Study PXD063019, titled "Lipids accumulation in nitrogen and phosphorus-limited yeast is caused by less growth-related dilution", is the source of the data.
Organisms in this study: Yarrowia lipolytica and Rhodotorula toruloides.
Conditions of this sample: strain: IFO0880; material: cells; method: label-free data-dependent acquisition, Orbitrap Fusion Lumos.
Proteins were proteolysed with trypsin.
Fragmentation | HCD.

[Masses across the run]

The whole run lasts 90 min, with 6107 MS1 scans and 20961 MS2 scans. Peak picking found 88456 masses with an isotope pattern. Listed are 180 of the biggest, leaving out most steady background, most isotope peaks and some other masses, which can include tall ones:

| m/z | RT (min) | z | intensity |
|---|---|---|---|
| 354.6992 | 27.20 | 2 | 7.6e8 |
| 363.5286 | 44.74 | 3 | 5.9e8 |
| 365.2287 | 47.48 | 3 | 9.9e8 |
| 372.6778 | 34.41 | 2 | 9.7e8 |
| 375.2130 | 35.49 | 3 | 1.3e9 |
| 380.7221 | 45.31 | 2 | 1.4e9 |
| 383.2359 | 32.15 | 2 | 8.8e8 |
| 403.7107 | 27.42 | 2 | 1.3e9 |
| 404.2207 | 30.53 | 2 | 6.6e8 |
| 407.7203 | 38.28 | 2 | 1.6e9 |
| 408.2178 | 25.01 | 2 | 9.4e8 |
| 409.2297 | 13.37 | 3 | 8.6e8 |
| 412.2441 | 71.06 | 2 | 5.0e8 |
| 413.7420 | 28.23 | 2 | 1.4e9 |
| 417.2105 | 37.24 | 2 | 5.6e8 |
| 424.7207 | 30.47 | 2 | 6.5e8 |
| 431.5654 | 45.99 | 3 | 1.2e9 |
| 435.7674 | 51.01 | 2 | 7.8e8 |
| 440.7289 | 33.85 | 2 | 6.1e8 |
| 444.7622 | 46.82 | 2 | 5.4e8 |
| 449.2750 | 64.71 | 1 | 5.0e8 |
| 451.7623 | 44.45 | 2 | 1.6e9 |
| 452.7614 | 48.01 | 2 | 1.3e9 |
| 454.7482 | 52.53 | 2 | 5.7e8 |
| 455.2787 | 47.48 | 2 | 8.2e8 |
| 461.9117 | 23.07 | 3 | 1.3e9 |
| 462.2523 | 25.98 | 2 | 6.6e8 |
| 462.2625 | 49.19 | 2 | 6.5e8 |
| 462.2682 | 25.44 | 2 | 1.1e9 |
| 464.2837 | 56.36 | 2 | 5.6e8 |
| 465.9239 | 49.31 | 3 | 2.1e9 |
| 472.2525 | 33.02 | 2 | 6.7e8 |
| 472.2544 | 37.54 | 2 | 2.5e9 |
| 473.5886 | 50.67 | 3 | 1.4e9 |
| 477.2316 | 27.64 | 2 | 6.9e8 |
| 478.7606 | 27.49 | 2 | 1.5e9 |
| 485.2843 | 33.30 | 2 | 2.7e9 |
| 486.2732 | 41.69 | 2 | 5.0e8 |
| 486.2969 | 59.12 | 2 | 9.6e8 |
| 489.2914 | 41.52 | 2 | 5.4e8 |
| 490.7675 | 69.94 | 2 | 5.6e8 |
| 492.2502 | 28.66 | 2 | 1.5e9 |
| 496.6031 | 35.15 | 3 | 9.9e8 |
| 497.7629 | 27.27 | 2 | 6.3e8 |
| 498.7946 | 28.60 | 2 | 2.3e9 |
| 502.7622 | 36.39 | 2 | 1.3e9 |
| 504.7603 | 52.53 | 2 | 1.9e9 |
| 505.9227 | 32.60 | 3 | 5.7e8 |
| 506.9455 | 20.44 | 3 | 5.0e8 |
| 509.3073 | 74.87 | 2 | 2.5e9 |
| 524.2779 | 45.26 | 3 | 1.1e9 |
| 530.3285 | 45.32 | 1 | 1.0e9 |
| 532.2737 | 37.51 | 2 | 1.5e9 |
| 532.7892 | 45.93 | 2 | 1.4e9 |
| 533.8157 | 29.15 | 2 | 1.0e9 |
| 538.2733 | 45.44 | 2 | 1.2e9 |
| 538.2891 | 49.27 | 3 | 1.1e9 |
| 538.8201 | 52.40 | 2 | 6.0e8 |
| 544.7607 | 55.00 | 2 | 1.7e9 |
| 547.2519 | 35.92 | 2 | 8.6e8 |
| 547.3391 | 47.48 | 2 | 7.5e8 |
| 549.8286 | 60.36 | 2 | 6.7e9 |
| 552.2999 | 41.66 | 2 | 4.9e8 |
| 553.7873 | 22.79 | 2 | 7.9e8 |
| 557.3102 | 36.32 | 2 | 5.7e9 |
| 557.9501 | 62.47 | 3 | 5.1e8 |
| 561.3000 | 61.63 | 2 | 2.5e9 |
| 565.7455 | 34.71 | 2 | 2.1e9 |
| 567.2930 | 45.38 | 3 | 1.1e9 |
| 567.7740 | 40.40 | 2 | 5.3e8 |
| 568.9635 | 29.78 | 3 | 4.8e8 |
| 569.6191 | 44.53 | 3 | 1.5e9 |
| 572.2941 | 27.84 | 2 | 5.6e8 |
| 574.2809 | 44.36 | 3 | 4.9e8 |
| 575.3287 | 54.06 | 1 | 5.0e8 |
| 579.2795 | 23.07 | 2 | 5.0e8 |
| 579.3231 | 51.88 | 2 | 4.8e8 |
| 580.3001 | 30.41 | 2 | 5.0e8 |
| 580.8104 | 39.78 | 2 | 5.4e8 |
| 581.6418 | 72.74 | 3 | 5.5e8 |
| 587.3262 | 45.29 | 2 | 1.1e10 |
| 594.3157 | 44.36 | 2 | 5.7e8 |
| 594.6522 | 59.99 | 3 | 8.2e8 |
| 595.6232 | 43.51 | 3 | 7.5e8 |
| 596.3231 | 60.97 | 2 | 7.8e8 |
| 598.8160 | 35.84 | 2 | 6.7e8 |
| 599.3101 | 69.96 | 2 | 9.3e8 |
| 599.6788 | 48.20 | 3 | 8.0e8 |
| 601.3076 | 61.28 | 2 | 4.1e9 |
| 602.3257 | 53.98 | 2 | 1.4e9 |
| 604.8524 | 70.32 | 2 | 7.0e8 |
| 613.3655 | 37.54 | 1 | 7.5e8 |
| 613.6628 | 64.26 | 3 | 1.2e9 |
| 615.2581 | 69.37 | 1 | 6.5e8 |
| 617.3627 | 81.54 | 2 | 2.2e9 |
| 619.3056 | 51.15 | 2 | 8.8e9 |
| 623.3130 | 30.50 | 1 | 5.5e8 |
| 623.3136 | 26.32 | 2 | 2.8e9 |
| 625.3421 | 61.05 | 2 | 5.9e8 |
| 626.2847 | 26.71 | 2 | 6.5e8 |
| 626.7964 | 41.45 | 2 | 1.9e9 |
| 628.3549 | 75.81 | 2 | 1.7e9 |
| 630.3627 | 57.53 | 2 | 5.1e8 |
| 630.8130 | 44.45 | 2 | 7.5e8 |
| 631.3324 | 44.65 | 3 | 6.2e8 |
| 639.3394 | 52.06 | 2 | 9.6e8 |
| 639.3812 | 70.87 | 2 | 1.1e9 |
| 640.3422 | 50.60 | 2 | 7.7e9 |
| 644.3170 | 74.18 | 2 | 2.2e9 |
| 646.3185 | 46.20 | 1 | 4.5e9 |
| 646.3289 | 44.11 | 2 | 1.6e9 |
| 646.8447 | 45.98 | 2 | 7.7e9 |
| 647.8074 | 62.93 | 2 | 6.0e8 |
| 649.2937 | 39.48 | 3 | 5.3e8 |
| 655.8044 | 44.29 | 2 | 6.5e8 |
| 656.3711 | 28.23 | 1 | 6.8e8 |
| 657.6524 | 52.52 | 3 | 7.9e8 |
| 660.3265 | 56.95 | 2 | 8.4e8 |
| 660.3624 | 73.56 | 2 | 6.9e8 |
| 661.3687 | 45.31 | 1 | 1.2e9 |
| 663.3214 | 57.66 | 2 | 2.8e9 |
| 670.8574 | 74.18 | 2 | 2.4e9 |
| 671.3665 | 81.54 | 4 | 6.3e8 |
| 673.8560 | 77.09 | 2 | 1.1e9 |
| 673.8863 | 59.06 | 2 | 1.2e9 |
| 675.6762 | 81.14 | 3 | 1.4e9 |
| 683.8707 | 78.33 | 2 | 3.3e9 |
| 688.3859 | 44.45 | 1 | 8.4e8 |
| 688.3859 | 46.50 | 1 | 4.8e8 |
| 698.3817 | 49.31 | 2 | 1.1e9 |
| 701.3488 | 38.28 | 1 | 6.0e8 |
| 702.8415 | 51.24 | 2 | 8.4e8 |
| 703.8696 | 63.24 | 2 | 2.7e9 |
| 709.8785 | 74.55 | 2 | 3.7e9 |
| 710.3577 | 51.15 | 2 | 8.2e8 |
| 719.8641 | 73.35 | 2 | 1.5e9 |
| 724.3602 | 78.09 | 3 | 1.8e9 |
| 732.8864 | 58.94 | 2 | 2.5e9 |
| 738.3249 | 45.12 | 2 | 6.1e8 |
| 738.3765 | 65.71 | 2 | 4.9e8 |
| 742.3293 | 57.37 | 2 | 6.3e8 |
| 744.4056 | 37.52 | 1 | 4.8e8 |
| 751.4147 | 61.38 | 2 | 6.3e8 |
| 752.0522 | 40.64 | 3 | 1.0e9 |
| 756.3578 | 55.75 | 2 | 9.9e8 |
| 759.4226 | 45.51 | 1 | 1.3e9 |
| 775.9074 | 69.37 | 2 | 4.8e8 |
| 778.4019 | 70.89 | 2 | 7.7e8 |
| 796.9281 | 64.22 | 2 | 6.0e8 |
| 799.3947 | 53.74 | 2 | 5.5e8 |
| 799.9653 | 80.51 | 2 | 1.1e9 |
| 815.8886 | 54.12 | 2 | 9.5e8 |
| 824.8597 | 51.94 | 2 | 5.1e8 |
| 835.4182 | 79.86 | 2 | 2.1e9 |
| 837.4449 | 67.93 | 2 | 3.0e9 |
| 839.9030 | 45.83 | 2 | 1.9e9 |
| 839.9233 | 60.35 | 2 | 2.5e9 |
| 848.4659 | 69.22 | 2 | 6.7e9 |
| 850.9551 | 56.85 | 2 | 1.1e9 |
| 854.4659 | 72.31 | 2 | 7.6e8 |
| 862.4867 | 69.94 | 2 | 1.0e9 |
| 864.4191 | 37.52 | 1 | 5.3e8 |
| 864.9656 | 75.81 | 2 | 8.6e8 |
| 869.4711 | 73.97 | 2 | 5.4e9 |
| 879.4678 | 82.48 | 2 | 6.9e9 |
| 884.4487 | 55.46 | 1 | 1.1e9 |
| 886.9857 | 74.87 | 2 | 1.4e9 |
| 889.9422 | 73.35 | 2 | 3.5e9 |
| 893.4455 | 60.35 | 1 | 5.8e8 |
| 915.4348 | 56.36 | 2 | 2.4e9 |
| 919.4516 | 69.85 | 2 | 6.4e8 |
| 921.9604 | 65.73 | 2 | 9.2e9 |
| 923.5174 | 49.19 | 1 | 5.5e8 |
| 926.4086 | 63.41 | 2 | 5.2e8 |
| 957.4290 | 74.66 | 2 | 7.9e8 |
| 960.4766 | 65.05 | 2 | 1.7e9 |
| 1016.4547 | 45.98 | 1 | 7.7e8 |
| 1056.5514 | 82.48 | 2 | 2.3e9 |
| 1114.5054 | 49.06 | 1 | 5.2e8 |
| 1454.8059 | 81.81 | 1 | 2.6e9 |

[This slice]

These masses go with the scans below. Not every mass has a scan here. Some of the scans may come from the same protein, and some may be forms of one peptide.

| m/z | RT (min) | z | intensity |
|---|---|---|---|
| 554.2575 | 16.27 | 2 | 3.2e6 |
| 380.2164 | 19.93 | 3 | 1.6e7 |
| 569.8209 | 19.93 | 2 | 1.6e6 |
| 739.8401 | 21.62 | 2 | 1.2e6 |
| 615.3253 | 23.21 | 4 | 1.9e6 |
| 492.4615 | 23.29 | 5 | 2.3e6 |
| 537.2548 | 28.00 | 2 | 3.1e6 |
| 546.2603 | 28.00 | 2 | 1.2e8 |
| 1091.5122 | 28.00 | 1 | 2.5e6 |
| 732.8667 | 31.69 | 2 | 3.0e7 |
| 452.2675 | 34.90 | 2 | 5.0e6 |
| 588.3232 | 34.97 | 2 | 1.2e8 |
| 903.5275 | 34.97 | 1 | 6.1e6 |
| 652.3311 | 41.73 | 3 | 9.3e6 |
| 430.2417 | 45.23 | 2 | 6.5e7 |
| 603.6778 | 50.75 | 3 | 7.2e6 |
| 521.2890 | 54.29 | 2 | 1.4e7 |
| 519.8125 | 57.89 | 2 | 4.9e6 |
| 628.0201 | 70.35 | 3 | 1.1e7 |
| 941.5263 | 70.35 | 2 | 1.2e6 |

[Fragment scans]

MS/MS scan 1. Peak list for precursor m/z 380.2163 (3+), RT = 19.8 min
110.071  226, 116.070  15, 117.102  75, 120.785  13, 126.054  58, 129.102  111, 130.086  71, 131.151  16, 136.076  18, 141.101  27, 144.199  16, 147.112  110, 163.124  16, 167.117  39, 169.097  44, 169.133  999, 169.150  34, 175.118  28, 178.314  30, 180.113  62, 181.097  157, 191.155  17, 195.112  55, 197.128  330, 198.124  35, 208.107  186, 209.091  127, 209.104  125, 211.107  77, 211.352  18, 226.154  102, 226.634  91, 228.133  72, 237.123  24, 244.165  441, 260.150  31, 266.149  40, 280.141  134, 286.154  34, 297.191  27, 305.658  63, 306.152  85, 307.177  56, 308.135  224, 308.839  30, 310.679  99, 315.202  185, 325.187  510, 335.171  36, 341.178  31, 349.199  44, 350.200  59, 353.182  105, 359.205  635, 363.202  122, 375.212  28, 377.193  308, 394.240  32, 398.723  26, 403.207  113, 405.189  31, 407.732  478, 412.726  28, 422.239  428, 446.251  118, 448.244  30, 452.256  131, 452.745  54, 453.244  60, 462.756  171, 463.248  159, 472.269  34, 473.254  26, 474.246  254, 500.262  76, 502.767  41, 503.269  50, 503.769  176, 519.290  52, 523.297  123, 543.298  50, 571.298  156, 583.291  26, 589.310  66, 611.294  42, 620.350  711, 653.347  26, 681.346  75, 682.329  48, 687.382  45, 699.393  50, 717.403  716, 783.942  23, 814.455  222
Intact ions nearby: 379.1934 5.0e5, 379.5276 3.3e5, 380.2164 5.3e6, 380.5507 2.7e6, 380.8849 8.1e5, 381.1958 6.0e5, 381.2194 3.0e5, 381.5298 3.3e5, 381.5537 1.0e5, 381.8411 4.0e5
Fragment assignments:
- 169.133: a2
- 717.403: y7
- 620.350: y6
- 359.205: y7++
- 325.187: b3
- 407.732: y8++
- 244.165: y2
- 422.239: b4
- 197.128: b2
- 377.193: int(PAHA)
- 474.246: int(PPAHA)
- 110.071: imm. H
- 814.455: y8
- 315.202: y3
- 463.248: y9-NH3++
- 571.298: int(PPPAHA)
- 280.141: int(AHA)
- 452.256: y4
- 209.104: int(AH)
- 523.297: y5
- 363.202: int(PPPA)
- 403.207: int(PPAH)
- 129.102: y1-H2O
- 147.112: y1
- 226.154: y2-H2O
- 310.679: y6++
- 226.634: y4++
- 500.262: int(PPPAH)
- 228.133: int(VQ)
- 130.086: y1-NH3
- 307.177: b3-H2O
- 195.112: int(PP)
- 519.290: b5
- 687.382: b7
- 169.097: int(PA)
- 266.149: int(PPA)
- 167.117: int(PP-CO)
- 448.244: b9++
- 412.726: b8++
- 141.101: int(PA-CO)
- 297.191: a3
Best match: PVQPPPAHAPK [0.99]
From: Voltage gated chloride channel domain-containing protein (FGENESH: predicted gene_8.508, A0A0K3CJH0)

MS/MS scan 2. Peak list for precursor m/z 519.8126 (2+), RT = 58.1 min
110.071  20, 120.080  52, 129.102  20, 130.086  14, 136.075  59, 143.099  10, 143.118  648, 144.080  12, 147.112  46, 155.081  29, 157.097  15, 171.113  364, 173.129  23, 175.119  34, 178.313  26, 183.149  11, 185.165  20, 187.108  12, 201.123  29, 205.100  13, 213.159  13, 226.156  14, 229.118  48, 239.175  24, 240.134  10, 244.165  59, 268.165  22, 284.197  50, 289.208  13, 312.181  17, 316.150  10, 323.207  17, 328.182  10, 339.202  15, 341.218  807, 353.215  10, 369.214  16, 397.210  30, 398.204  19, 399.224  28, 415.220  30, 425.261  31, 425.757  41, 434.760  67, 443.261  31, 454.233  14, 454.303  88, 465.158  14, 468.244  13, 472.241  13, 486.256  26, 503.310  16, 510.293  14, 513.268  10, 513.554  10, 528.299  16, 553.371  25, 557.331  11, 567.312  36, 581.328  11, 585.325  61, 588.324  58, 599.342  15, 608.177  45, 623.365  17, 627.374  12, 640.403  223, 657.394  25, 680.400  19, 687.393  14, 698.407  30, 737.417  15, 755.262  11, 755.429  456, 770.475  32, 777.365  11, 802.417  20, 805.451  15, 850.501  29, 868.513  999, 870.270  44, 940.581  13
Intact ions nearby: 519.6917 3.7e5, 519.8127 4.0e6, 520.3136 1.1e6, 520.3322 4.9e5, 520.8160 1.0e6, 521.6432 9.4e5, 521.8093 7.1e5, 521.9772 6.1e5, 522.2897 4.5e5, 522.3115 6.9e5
Fragment assignments:
- 868.513: y8
- 341.218: y3
- 143.118: a2
- 755.429: y7
- 171.113: b2
- 640.403: y6
- 454.303: y4
- 434.760: y8++
- 585.325: b6
- 244.165: y2
- 284.197: b3
- 229.118: int(LD)
- 147.112: y1
- 425.757: y8-H2O++
- 567.312: b6-H2O
- 415.220: int(VLDS)
- 698.407: b7
- 201.123: int(LD-CO)
- 850.501: y8-H2O
- 399.224: b4
- 486.256: b5
- 553.371: y5
- 185.165: int(VL-CO)
- 129.102: y1-H2O
- 680.400: b7-H2O
- 323.207: y3-H2O
- 369.214: y7-H2O++
- 737.417: y7-H2O
- 130.086: y1-NH3
- 226.156: y2-H2O
- 213.159: int(VL)
- 468.244: b5-H2O
- 187.108: int(SV)
- 557.331: a6
- 316.150: int(LDS)
Best match: AVLDSVLPPK [0.99]
From: Voltage gated chloride channel domain-containing protein (FGENESH: predicted gene_8.508, A0A0K3CJH0)

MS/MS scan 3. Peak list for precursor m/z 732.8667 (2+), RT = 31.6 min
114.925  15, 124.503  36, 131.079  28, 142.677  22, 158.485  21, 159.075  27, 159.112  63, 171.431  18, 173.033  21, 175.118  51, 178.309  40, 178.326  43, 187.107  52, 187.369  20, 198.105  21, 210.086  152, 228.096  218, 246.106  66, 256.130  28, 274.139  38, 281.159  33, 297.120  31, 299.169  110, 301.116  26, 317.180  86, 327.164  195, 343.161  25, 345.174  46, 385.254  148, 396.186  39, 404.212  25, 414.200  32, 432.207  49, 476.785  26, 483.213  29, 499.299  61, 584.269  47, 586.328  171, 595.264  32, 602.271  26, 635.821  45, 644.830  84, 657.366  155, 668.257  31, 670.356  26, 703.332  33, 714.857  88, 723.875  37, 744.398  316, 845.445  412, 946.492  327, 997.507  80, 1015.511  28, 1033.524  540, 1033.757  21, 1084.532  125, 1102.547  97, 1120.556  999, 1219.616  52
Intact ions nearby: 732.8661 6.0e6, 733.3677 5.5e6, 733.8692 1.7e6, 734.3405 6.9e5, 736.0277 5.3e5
Fragment assignments:
- 1120.556: y11
- 1033.524: y10
- 845.445: y8
- 946.492: y9
- 744.398: y7
- 228.096: b3-H2O
- 327.164: b4-H2O
- 586.328: y5
- 657.366: y6
- 385.254: y3
- 1102.547: y11-H2O
- 317.180: a4
- 644.830: y13-H2O++
- 246.106: b3
- 159.112: int(SV-CO)
- 499.299: y4
- 1219.616: y12
- 187.107: int(SV)
- 175.118: y1
- 432.207: b5
- 345.174: b4
- 274.139: int(SSV)
- 414.200: b5-H2O
- 131.079: a2
- 256.130: int(SSV-H2O)
- 1015.511: y10-H2O
- 159.075: b2
- 602.271: b7-H2O
- 404.212: a5
Best match: ASSVSSTTSASNPLR [0.99]
From: BY PROTMAP: gi|472585495|gb|EMS23049.1| regulator of chromosome condensation [Rhodosporidium toruloides NP11] gi|647399391|emb|CDR44129.1| RHTO0S09e00232g1_1 [Rhodosporidium toruloides] (FGENESH: predicted gene_11.330, A0A0K3CM03)

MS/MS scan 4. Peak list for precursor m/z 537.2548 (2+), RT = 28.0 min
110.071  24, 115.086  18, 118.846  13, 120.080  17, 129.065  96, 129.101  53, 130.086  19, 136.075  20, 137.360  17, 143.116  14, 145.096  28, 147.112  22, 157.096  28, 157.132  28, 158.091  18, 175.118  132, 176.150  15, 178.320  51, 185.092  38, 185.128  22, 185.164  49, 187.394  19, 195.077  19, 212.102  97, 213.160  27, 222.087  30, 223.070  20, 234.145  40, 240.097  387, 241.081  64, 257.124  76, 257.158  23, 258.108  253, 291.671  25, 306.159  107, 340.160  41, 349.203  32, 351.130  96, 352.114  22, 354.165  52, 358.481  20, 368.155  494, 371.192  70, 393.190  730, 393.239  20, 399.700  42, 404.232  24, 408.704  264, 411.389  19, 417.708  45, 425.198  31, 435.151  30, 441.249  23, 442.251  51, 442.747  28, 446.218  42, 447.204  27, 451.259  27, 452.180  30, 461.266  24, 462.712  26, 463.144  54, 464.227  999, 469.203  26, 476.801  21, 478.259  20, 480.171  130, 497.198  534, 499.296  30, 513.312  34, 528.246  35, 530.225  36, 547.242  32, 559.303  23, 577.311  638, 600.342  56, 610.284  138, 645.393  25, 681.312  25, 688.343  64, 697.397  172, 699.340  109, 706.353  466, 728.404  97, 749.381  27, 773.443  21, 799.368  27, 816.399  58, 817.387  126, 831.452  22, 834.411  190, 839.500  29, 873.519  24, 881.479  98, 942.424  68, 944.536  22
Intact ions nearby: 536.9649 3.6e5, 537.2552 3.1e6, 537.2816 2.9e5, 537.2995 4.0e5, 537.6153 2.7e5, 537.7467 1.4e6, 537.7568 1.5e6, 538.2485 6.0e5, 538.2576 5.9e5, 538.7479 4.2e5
Fragment assignments:
- 464.227: y4
- 393.190: y3
- 577.311: y5
- 497.198: b4
- 368.155: b3
- 706.353: y6
- 240.097: b2
- 408.704: y7-H2O++
- 258.108: int(QE)
- 834.411: y7
- 610.284: b5
- 175.118: y1
- 480.171: b4-NH3
- 817.387: y7-NH3
- 306.159: y2
- 212.102: a2
- 351.130: b3-NH3
- 257.124: int(QQ)
- 371.192: int(QEL)
- 688.343: y6-H2O
- 816.399: y7-H2O
- 417.708: y7++
- 446.218: y4-H2O
- 340.160: a3
- 528.246: precursor-H2O++
- 222.087: b2-H2O
- 157.132: int(LA-CO)
- 447.204: y4-NH3
- 469.203: a4
- 681.312: b6
- 559.303: y5-H2O
- 185.128: int(LA)
- 223.070: b2-NH3
- 158.091: y1-NH3
Best match: (pyro)-EQQELASMR [0.75]; alternatively something else [0.25]
From: BY PROTMAP: gi|472585495|gb|EMS23049.1| regulator of chromosome condensation [Rhodosporidium toruloides NP11] gi|647399391|emb|CDR44129.1| RHTO0S09e00232g1_1 [Rhodosporidium toruloides] (FGENESH: predicted gene_11.330, A0A0K3CM03), if the peptide is right

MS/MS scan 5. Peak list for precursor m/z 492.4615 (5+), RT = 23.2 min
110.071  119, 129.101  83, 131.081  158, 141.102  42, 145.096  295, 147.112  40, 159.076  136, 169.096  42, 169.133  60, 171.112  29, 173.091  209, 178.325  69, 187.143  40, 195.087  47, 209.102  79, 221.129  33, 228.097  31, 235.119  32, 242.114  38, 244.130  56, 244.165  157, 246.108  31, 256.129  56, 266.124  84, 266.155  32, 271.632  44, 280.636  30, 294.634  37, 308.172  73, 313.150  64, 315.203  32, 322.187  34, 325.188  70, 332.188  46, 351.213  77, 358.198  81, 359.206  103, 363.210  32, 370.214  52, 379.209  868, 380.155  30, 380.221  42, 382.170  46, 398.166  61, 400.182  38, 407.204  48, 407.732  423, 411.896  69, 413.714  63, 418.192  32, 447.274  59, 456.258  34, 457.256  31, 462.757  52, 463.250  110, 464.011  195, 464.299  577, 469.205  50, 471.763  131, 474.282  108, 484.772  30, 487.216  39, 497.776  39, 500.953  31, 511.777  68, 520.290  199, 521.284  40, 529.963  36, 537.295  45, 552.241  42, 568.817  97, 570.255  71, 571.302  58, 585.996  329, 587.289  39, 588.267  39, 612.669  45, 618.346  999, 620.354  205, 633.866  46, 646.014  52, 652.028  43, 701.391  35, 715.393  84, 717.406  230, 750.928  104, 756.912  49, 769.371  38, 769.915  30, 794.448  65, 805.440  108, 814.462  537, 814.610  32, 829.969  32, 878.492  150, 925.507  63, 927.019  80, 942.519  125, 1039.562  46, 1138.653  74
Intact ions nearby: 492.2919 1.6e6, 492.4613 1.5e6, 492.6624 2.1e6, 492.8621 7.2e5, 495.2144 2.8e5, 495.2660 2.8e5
Relative to scan 1, this peptide measures about 1319.64 Da heavier. Recurring here: scan 1's y1, y2, y3, y6, y7, y7++, y8 and y8++.
Fragment assignments:
- 618.346: y18+++
- 814.462: y8
- 407.732: y8++
- 585.996: y17+++
- 145.096: a2
- 717.406: y7
- 173.091: b2
- 620.354: y6
- 131.081: int(AS-CO)
- 244.165: y2
- 878.492: y17++
- 159.076: int(AS)
- 471.763: y9++
- 942.519: y9
- 110.071: imm. H
- 463.250: y9-NH3++
- 750.928: y14++
- 359.206: y7++
- 129.101: y1-H2O
- 927.019: y18++
- 209.102: int(AH)
- 1138.653: y11
- 325.188: int(PVQ)
- 794.448: y15++
- 313.150: b4-H2O
- 925.507: y9-NH3
- 571.302: int(PPPAHA)
- 256.129: int(PAS)
- 646.014: b20+++
- 633.866: y12++
- 652.028: y19+++
- 169.096: int(PA)
- 380.221: y11+++
- 141.102: int(PA-CO)
- 147.112: y1
- 487.216: b6-H2O
- 588.267: b7-H2O
- 400.182: b5-H2O
- 242.114: b3-H2O
- 529.963: y15+++
- 829.969: y16++
- 235.119: int(PH)
- 315.203: y3
- 418.192: b5
- 228.097: int(SAS-H2O)
- 246.108: int(SAS)
- 500.953: y14+++
Best match: TASASSTPPASPHKPVQPPPAHAPK [0.99]
From: Voltage gated chloride channel domain-containing protein (FGENESH: predicted gene_8.508, A0A0K3CJH0)

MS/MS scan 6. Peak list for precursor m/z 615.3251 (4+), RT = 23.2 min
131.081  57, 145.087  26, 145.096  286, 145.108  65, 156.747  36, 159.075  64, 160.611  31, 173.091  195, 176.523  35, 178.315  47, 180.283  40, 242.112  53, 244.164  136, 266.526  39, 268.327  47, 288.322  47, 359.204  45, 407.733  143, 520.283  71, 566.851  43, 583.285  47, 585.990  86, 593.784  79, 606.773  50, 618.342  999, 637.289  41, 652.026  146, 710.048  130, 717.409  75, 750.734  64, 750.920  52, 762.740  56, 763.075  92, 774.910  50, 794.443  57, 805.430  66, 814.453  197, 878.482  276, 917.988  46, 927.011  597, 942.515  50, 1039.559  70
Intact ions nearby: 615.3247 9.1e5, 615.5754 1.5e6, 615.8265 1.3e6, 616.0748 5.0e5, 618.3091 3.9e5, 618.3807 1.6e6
Same neutral mass as scan 5, in a different charge state and at about the same time. Recurring here: that scan's y9, y14++, y15++, y17++, y17+++, y18++, y18+++ and y19+++.
Fragment assignments:
- 618.342: y18+++
- 927.011: y18++
- 145.096: a2
- 878.482: y17++
- 814.453: y8
- 173.091: b2
- 652.026: y19+++
- 407.733: y8++
- 244.164: y2
- 710.048: y21+++
- 763.075: y23+++ isotope
- 585.990: y17+++
- 717.409: y7
- 159.075: int(AS)
- 794.443: y15++
- 131.081: int(AS-CO)
- 762.740: y23+++
- 242.112: b3-H2O
- 750.920: y14++
- 942.515: y9
- 359.204: y7++
Best match: TASASSTPPASPHKPVQPPPAHAPK [0.90]
From: Voltage gated chloride channel domain-containing protein (FGENESH: predicted gene_8.508, A0A0K3CJH0)

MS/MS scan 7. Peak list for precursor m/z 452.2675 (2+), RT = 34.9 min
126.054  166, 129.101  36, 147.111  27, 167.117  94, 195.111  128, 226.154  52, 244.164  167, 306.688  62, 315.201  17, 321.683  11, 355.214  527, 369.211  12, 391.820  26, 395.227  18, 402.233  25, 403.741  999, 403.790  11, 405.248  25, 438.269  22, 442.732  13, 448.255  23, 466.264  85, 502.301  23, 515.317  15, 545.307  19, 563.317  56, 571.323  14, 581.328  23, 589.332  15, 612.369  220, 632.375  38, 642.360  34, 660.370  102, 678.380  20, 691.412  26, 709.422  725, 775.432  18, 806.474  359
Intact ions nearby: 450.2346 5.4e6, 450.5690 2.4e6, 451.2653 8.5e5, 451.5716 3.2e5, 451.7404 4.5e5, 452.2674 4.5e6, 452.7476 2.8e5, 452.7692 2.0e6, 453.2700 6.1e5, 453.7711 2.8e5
Fragment assignments:
- 403.741: y8++
- 709.422: y7
- 355.214: y7++
- 806.474: y8
- 612.369: y6
- 244.164: y2
- 195.111: b2
- 660.370: b7
- 167.117: a2
- 466.264: int(PPLSA)
- 306.688: y6++
- 563.317: int(PPPLSA)
- 226.154: y2-H2O
- 632.375: a7
- 129.101: y1-H2O
- 642.360: b7-H2O
- 147.111: y1
- 691.412: y7-H2O
- 402.233: y4
- 405.248: int(PPPL)
- 502.301: b5
- 395.227: y8-NH3++
- 315.201: y3
- 589.332: b6
- 515.317: y5
- 571.323: b6-H2O
- 369.211: int(PLSA)
Best match: PPPPLSAPK [0.99]
From: BY PROTMAP: gi|472585495|gb|EMS23049.1| regulator of chromosome condensation [Rhodosporidium toruloides NP11] gi|647399391|emb|CDR44129.1| RHTO0S09e00232g1_1 [Rhodosporidium toruloides] (FGENESH: predicted gene_11.330, A0A0K3CM03)

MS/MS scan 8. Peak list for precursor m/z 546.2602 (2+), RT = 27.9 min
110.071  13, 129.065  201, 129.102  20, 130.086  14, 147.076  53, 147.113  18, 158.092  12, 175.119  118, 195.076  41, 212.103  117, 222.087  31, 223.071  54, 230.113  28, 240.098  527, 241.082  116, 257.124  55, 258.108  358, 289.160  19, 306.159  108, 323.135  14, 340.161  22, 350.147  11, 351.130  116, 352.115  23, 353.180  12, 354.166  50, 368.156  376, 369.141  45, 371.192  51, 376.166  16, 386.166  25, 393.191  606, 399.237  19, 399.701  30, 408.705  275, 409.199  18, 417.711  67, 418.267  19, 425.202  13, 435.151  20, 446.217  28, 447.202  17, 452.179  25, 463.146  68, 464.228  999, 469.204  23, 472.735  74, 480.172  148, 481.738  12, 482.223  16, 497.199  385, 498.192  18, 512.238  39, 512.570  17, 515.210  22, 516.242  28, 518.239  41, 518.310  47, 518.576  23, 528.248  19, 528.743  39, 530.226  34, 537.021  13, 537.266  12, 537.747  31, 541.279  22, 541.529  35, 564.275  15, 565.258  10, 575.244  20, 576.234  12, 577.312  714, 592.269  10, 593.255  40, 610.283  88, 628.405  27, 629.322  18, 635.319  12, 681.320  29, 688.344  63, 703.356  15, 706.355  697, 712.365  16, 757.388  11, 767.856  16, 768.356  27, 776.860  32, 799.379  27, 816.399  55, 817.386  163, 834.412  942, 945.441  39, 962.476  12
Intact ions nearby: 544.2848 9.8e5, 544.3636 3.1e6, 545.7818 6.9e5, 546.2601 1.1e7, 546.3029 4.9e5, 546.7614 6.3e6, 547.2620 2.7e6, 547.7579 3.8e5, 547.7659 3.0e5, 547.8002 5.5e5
Fragment assignments:
- 464.228: y4
- 834.412: y7
- 577.312: y5
- 706.355: y6
- 393.191: y3
- 240.098: b2-H2O
- 497.199: b4-H2O
- 368.156: b3-H2O
- 258.108: b2
- 408.705: y7-H2O++
- 817.386: y7-NH3
- 175.119: y1
- 241.082: b2-NH3
- 306.159: y2
- 610.283: b5-H2O
- 472.735: y8-H2O++
- 417.711: y7++
- 688.344: y6-H2O
- 257.124: int(QQ)
- 816.399: y7-H2O
- 371.192: int(QEL)
- 369.141: b3-NH3
- 945.441: y8-NH3
- 537.747: precursor-NH3++
- 681.320: b6-H2O
- 446.217: y4-H2O
- 230.113: a2
- 768.356: b7-H2O
- 386.166: b3
- 515.210: b4
- 289.160: y5++
- 409.199: y7-NH3++
- 447.202: y4-NH3
- 376.166: y3-NH3
- 353.180: int(QEL-H2O)
- 481.738: y8++
- 962.476: y8
- 158.092: y1-NH3
Best match: EQQELASMR [0.99]
From: BY PROTMAP: gi|472585495|gb|EMS23049.1| regulator of chromosome condensation [Rhodosporidium toruloides NP11] gi|647399391|emb|CDR44129.1| RHTO0S09e00232g1_1 [Rhodosporidium toruloides] (FGENESH: predicted gene_11.330, A0A0K3CM03)

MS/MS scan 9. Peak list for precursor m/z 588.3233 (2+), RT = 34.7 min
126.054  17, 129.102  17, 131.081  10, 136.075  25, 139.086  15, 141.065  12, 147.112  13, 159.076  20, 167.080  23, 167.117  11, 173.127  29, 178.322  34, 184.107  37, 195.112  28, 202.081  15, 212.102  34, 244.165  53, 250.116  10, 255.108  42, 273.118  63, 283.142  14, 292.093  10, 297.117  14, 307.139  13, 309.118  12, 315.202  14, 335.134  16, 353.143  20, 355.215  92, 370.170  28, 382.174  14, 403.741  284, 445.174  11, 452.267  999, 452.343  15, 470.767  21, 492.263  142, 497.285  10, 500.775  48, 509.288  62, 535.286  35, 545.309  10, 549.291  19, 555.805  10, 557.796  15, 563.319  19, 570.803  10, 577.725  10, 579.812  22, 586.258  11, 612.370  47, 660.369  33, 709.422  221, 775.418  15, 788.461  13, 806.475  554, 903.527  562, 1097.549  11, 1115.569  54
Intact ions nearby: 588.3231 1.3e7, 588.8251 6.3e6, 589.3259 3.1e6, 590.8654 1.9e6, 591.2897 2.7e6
Against scan 7, the neutral mass is about 272.11 Da heavier. The peaks in common include that scan's y1, y2, y3, y6, y7, y7++, y8 and y8++.
Fragment assignments:
- 452.267: y9++
- 903.527: y9
- 806.475: y8
- 403.741: y8++
- 709.422: y7
- 355.215: y7++
- 273.118: b3
- 509.288: y10++
- 244.165: y2
- 500.775: y10-NH3++
- 612.370: y6
- 255.108: b3-H2O
- 184.107: int(NP-CO)
- 212.102: int(NP)
- 195.112: int(PP)
- 370.170: b4
- 579.812: precursor-NH3++
- 159.076: b2
- 353.143: b4-NH3
- 563.319: int(PPPLSA)
- 129.102: y1-H2O
- 202.081: int(SN)
- 315.202: y3
- 147.112: y1
- 788.461: y8-H2O
- 141.065: b2-H2O
- 167.117: int(PP-CO)
- 131.081: a2
Best match: ASNPPPPLSAPK [0.99]
From: BY PROTMAP: gi|472585495|gb|EMS23049.1| regulator of chromosome condensation [Rhodosporidium toruloides NP11] gi|647399391|emb|CDR44129.1| RHTO0S09e00232g1_1 [Rhodosporidium toruloides] (FGENESH: predicted gene_11.330, A0A0K3CM03)

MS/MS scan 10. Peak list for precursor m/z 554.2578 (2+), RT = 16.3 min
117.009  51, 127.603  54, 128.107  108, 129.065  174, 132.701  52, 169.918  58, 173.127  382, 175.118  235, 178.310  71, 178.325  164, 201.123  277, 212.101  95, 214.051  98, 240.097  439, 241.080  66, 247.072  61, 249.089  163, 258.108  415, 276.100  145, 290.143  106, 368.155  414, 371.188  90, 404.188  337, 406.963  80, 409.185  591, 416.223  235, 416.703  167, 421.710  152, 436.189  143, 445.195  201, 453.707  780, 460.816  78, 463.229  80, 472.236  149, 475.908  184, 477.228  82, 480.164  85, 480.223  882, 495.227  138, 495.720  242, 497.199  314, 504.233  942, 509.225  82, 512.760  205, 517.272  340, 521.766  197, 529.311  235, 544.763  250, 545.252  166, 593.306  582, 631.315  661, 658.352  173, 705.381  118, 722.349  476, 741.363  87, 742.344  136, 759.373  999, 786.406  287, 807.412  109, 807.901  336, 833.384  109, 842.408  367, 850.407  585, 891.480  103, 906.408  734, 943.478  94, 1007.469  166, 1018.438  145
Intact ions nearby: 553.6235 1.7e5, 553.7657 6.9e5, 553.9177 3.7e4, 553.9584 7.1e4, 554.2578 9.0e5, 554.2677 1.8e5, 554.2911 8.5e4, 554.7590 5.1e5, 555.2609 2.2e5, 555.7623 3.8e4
Compared with scan 8, the neutral mass is about 16.00 Da heavier. Shared peaks include scan 8's b2 and y1. Shifted by that mass: scan 8's y3 to 409.185, y4 to 480.223, y5 to 593.306, y6 to 722.349, y7 to 850.407.
Fragment assignments:
- 480.223: y4
- 409.185: y3
- 850.407: y7
- 593.306: y5
- 722.349: y6
- 240.097: b2-H2O
- 258.108: b2
- 368.155: b3-H2O
- 497.199: b4-H2O
- 786.406: y7-CH4SO
- 175.118: y1
- 416.223: y4-CH4SO
- 529.311: y5-CH4SO
- 658.352: y6-CH4SO
- 416.703: y7-H2O++
- 545.252: precursor-H2O++
- 833.384: y7-NH3
- 241.080: b2-NH3
Best match: EQQELASM(ox)R [0.99]
From: BY PROTMAP: gi|472585495|gb|EMS23049.1| regulator of chromosome condensation [Rhodosporidium toruloides NP11] gi|647399391|emb|CDR44129.1| RHTO0S09e00232g1_1 [Rhodosporidium toruloides] (FGENESH: predicted gene_11.330, A0A0K3CM03)
Another precursor seems to contribute: VTM(ox)QNLNDR, 2+, precursor 553.77. Ions: b2 201.123, y2 290.143, y3 404.188, y4 517.272, y5 631.315, y6 759.373, y7 906.408

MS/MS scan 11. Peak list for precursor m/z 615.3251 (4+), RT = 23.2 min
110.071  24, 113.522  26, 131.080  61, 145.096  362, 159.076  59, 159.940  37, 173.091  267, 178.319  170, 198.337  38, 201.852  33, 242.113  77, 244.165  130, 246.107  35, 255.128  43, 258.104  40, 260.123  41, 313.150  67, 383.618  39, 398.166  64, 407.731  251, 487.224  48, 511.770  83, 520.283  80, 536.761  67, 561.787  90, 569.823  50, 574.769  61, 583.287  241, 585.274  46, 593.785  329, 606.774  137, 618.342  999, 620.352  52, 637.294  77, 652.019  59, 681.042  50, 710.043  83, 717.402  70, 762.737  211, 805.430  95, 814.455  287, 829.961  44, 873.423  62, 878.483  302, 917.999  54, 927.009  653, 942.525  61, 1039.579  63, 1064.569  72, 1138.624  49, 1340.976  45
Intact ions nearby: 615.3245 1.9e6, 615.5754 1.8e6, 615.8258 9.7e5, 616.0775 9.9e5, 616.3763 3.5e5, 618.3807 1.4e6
The same precursor as scan 6 and at about the same time. The peaks in common include that scan's y8++, y9, y17++, y18++, y18+++, y19+++, y21+++ and y23+++.
Fragment assignments:
- 618.342: y18+++
- 927.009: y18++
- 145.096: a2
- 878.483: y17++
- 814.455: y8
- 173.091: b2
- 407.731: y8++
- 762.737: y23+++
- 244.165: y2
- 710.043: y21+++
- 242.113: b3-H2O
- 1064.569: y21++
- 717.402: y7
- 313.150: b4-H2O
- 131.080: int(AS-CO)
- 942.525: y9
- 652.019: y19+++
- 159.076: int(AS)
- 917.999: y18-H2O++
- 620.352: y6
- 569.823: y11++
- 681.042: y20+++
- 1138.624: y11
- 829.961: y16++
- 260.123: b3
- 246.107: int(SAS)
- 110.071: imm. H
Best match: TASASSTPPASPHKPVQPPPAHAPK [0.98]
From: Voltage gated chloride channel domain-containing protein (FGENESH: predicted gene_8.508, A0A0K3CJH0)

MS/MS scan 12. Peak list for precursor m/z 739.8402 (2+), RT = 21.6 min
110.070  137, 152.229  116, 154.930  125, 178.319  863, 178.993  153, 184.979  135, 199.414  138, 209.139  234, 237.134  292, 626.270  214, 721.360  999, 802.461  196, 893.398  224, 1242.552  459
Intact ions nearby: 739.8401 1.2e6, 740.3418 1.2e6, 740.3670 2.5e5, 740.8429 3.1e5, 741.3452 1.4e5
Fragment assignments:
- 1242.552: y12
- 237.134: b2
- 209.139: a2
- 893.398: y9
- 110.070: imm. H
Best match: HVYSVADESTEGGK [0.60]; alternatively something else [0.40]
From: UTP--glucose-1-phosphate uridylyltransferase (Rt10032_c07g3019, A0A511KF79), if the peptide is right

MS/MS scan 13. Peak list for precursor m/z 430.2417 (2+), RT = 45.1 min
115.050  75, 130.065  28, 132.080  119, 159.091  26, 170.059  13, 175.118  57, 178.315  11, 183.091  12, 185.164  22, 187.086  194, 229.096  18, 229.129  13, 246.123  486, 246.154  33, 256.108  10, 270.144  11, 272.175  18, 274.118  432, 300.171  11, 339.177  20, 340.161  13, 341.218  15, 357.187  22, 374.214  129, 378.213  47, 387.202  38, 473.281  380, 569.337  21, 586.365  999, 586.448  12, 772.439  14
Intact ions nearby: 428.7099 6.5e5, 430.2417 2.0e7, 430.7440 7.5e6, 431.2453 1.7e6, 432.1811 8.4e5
Fragment assignments:
- 586.365: y5
- 246.123: a2
- 274.118: b2
- 473.281: y4
- 374.214: y3
- 175.118: y1
- 378.213: y6-NH3++
- 387.202: b3
- 246.154: y2
- 159.091: imm. W
- 357.187: y3-NH3
- 569.337: y5-NH3
- 272.175: int(WL-CO)
- 341.218: int(LVQ)
- 772.439: y6
- 229.129: y2-NH3
- 300.171: int(WL)
- 256.108: b2-H2O
Best match: SWLVQAR [0.99]
From: UTP--glucose-1-phosphate uridylyltransferase (Rt10032_c07g3019, A0A511KF79)

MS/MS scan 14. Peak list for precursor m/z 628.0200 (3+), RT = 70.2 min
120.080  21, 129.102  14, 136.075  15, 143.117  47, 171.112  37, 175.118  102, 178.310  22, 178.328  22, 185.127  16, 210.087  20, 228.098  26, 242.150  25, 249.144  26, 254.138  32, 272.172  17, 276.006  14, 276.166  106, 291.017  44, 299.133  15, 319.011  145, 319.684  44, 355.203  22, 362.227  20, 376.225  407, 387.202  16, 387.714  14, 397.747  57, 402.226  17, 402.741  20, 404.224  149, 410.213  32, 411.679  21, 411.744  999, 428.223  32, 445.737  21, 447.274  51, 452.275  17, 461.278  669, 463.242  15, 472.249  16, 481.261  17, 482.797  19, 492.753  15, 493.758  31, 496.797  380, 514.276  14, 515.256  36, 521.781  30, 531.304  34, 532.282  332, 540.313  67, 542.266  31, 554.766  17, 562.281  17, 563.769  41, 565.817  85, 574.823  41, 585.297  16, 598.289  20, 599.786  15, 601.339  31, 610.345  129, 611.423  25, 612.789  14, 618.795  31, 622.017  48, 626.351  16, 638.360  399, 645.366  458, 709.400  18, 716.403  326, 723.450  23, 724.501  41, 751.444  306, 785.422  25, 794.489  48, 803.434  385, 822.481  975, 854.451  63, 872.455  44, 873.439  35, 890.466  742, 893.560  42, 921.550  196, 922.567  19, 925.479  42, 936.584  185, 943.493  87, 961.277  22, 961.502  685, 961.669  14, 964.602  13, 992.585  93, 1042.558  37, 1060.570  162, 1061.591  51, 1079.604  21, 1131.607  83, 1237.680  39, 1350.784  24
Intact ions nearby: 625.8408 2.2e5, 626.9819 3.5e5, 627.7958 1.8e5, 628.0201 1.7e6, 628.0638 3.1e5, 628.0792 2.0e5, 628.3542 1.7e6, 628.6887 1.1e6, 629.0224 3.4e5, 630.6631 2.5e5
Fragment assignments:
- 411.744: b8++
- 822.481: b8
- 890.466: y8
- 961.502: y9
- 461.278: b9++
- 645.366: y5
- 376.225: b7++
- 638.360: b6
- 803.434: y7
- 496.797: b10++
- 532.282: y4
- 716.403: y6
- 751.444: b7
- 921.550: b9
- 1060.570: y10
- 404.224: y3
- 610.345: b13-H2O++
- 276.166: y2
- 175.118: y1
- 992.585: b10
- 943.493: y9-H2O
- 1131.607: y11
- 540.313: b11++
- 622.017: precursor-H2O+++
- 794.489: a8
- 143.117: int(AV-CO)
- 319.684: b6++
- 872.455: y8-H2O
- 893.560: a9
- 574.823: b12-H2O++
- 1237.680: b13
- 1042.558: y10-H2O
- 171.112: int(AV)
- 515.256: y4-NH3
- 873.439: y8-NH3
- 531.304: b11-H2O++
- 428.223: b4
- 410.213: b4-H2O
- 254.138: b5-H2O++
- 521.781: y10-H2O++
- 785.422: y7-H2O
- 242.150: int(LQ)
- 723.450: a7
- 445.737: y8++
- 402.741: b8-H2O++
- 452.275: b9-H2O++
- 472.249: y9-H2O++
- 185.127: int(LA)
- 514.276: y4-H2O
Best match: RSPSPLLAVASSALQQTR [0.99]
From: BY PROTMAP: gi|472582287|gb|EMS19979.1| vacuolar amino acid transporter 4 [Rhodosporidium toruloides NP11] gi|647400192|emb|CDR45461.1| RHTO0S11e00452g1_1 [Rhodosporidium toruloides] (FGENESH: predicted gene_3.14, A0A0K3CAM6)

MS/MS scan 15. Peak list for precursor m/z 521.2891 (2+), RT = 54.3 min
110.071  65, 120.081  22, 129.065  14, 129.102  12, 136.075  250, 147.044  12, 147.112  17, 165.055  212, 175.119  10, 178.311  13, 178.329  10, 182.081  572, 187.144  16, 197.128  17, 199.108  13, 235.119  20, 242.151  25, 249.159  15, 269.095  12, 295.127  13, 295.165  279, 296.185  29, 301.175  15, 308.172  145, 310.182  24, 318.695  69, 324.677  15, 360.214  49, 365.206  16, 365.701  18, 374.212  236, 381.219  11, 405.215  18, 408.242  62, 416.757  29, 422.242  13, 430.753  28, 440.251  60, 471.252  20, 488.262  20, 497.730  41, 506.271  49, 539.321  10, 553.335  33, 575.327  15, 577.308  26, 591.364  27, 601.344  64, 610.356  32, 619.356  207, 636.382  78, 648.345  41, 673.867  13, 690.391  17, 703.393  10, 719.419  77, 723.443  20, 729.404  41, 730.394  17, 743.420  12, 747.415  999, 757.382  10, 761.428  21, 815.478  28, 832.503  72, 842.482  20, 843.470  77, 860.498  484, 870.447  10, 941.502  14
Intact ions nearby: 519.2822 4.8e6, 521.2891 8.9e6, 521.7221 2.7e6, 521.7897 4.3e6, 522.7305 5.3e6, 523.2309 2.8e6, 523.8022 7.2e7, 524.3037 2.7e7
Fragment assignments:
- 747.415: b7
- 182.081: y1
- 860.498: b8
- 295.165: y2
- 136.075: imm. Y
- 374.212: b7++
- 619.356: b6
- 308.172: b3
- 719.419: a7
- 843.470: b8-NH3
- 832.503: a8
- 110.071: imm. H
- 601.344: b6-H2O
- 440.251: int(PTLQ)
- 506.271: b5
- 729.404: b7-H2O
- 553.335: int(PTLQL)
- 430.753: b8++
- 591.364: a6
- 242.151: int(LQ)
- 310.182: b6++
- 488.262: b5-H2O
- 842.482: b8-H2O
- 235.119: int(HP)
- 365.701: b7-NH3++
- 405.215: y3-H2O
- 730.394: b7-NH3
- 365.206: b7-H2O++
- 301.175: b6-H2O++
- 422.242: b8-NH3++
- 199.108: int(PT)
Best match: VAHPTLQLY [0.98]
From: Uncharacterized protein (FGENESH: predicted gene_9.432, A0A0K3CL95)

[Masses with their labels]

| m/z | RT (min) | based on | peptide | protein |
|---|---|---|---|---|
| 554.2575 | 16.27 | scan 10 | EQQELASM(ox)R | BY PROTMAP: gi|472585495|gb|EMS23049.1| regulator of chromosome condensation [Rhodosporidium toruloides NP11] gi|647399391|emb|CDR44129.1| RHTO0S09e00232g1_1 [Rhodosporidium toruloides] (A0A0K3CM03) |
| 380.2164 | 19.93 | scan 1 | PVQPPPAHAPK | Voltage gated chloride channel domain-containing protein (A0A0K3CJH0) |
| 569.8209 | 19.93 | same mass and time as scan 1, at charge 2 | PVQPPPAHAPK | Voltage gated chloride channel domain-containing protein (A0A0K3CJH0) |
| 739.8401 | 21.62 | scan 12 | HVYSVADESTEGGK (uncertain) | UTP--glucose-1-phosphate uridylyltransferase (A0A511KF79), if the peptide is right |
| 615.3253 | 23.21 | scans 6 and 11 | TASASSTPPASPHKPVQPPPAHAPK | Voltage gated chloride channel domain-containing protein (A0A0K3CJH0) |
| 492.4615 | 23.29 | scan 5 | TASASSTPPASPHKPVQPPPAHAPK | Voltage gated chloride channel domain-containing protein (A0A0K3CJH0) |
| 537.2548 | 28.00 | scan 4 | (pyro)-EQQELASMR (uncertain) | BY PROTMAP: gi|472585495|gb|EMS23049.1| regulator of chromosome condensation [Rhodosporidium toruloides NP11] gi|647399391|emb|CDR44129.1| RHTO0S09e00232g1_1 [Rhodosporidium toruloides] (A0A0K3CM03), if the peptide is right |
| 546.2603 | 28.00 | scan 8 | EQQELASMR | BY PROTMAP: gi|472585495|gb|EMS23049.1| regulator of chromosome condensation [Rhodosporidium toruloides NP11] gi|647399391|emb|CDR44129.1| RHTO0S09e00232g1_1 [Rhodosporidium toruloides] (A0A0K3CM03) |
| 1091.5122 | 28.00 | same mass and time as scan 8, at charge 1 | EQQELASMR | BY PROTMAP: gi|472585495|gb|EMS23049.1| regulator of chromosome condensation [Rhodosporidium toruloides NP11] gi|647399391|emb|CDR44129.1| RHTO0S09e00232g1_1 [Rhodosporidium toruloides] (A0A0K3CM03) |
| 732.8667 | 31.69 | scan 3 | ASSVSSTTSASNPLR | BY PROTMAP: gi|472585495|gb|EMS23049.1| regulator of chromosome condensation [Rhodosporidium toruloides NP11] gi|647399391|emb|CDR44129.1| RHTO0S09e00232g1_1 [Rhodosporidium toruloides] (A0A0K3CM03) |
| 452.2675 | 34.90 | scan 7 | PPPPLSAPK | BY PROTMAP: gi|472585495|gb|EMS23049.1| regulator of chromosome condensation [Rhodosporidium toruloides NP11] gi|647399391|emb|CDR44129.1| RHTO0S09e00232g1_1 [Rhodosporidium toruloides] (A0A0K3CM03) |
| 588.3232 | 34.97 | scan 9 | ASNPPPPLSAPK | BY PROTMAP: gi|472585495|gb|EMS23049.1| regulator of chromosome condensation [Rhodosporidium toruloides NP11] gi|647399391|emb|CDR44129.1| RHTO0S09e00232g1_1 [Rhodosporidium toruloides] (A0A0K3CM03) |
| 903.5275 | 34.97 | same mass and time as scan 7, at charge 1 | PPPPLSAPK | BY PROTMAP: gi|472585495|gb|EMS23049.1| regulator of chromosome condensation [Rhodosporidium toruloides NP11] gi|647399391|emb|CDR44129.1| RHTO0S09e00232g1_1 [Rhodosporidium toruloides] (A0A0K3CM03) |
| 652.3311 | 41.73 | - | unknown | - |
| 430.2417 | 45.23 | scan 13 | SWLVQAR | UTP--glucose-1-phosphate uridylyltransferase (A0A511KF79) |
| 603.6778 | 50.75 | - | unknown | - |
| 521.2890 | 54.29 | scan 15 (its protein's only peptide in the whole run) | VAHPTLQLY | Uncharacterized protein (A0A0K3CL95) (rests on one peptide) |
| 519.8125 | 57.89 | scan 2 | AVLDSVLPPK | Voltage gated chloride channel domain-containing protein (A0A0K3CJH0) |
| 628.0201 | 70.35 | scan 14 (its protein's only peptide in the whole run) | RSPSPLLAVASSALQQTR | BY PROTMAP: gi|472582287|gb|EMS19979.1| vacuolar amino acid transporter 4 [Rhodosporidium toruloides NP11] gi|647400192|emb|CDR45461.1| RHTO0S11e00452g1_1 [Rhodosporidium toruloides] (A0A0K3CAM6) (rests on one peptide) |
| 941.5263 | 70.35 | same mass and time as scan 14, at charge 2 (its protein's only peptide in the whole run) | RSPSPLLAVASSALQQTR | BY PROTMAP: gi|472582287|gb|EMS19979.1| vacuolar amino acid transporter 4 [Rhodosporidium toruloides NP11] gi|647400192|emb|CDR45461.1| RHTO0S11e00452g1_1 [Rhodosporidium toruloides] (A0A0K3CAM6) (rests on one peptide) |

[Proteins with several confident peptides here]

- Scans 1, 2, 5, 6 and 11: 3 peptides of Voltage gated chloride channel domain-containing protein (FGENESH: predicted gene_8.508, A0A0K3CJH0). These scans cover residues 107-131 and 144-153 of its 260 residues.
- Scans 3, 7, 8, 9 and 10: 4 peptides of BY PROTMAP: gi|472585495|gb|EMS23049.1| regulator of chromosome condensation [Rhodosporidium toruloides NP11] gi|647399391|emb|CDR44129.1| RHTO0S09e00232g1_1 [Rhodosporidium toruloides] (FGENESH: predicted gene_11.330, A0A0K3CM03). These scans cover residues 8-22, 27-38 and 497-505 of its 722 residues. Scan 4 may belong here too.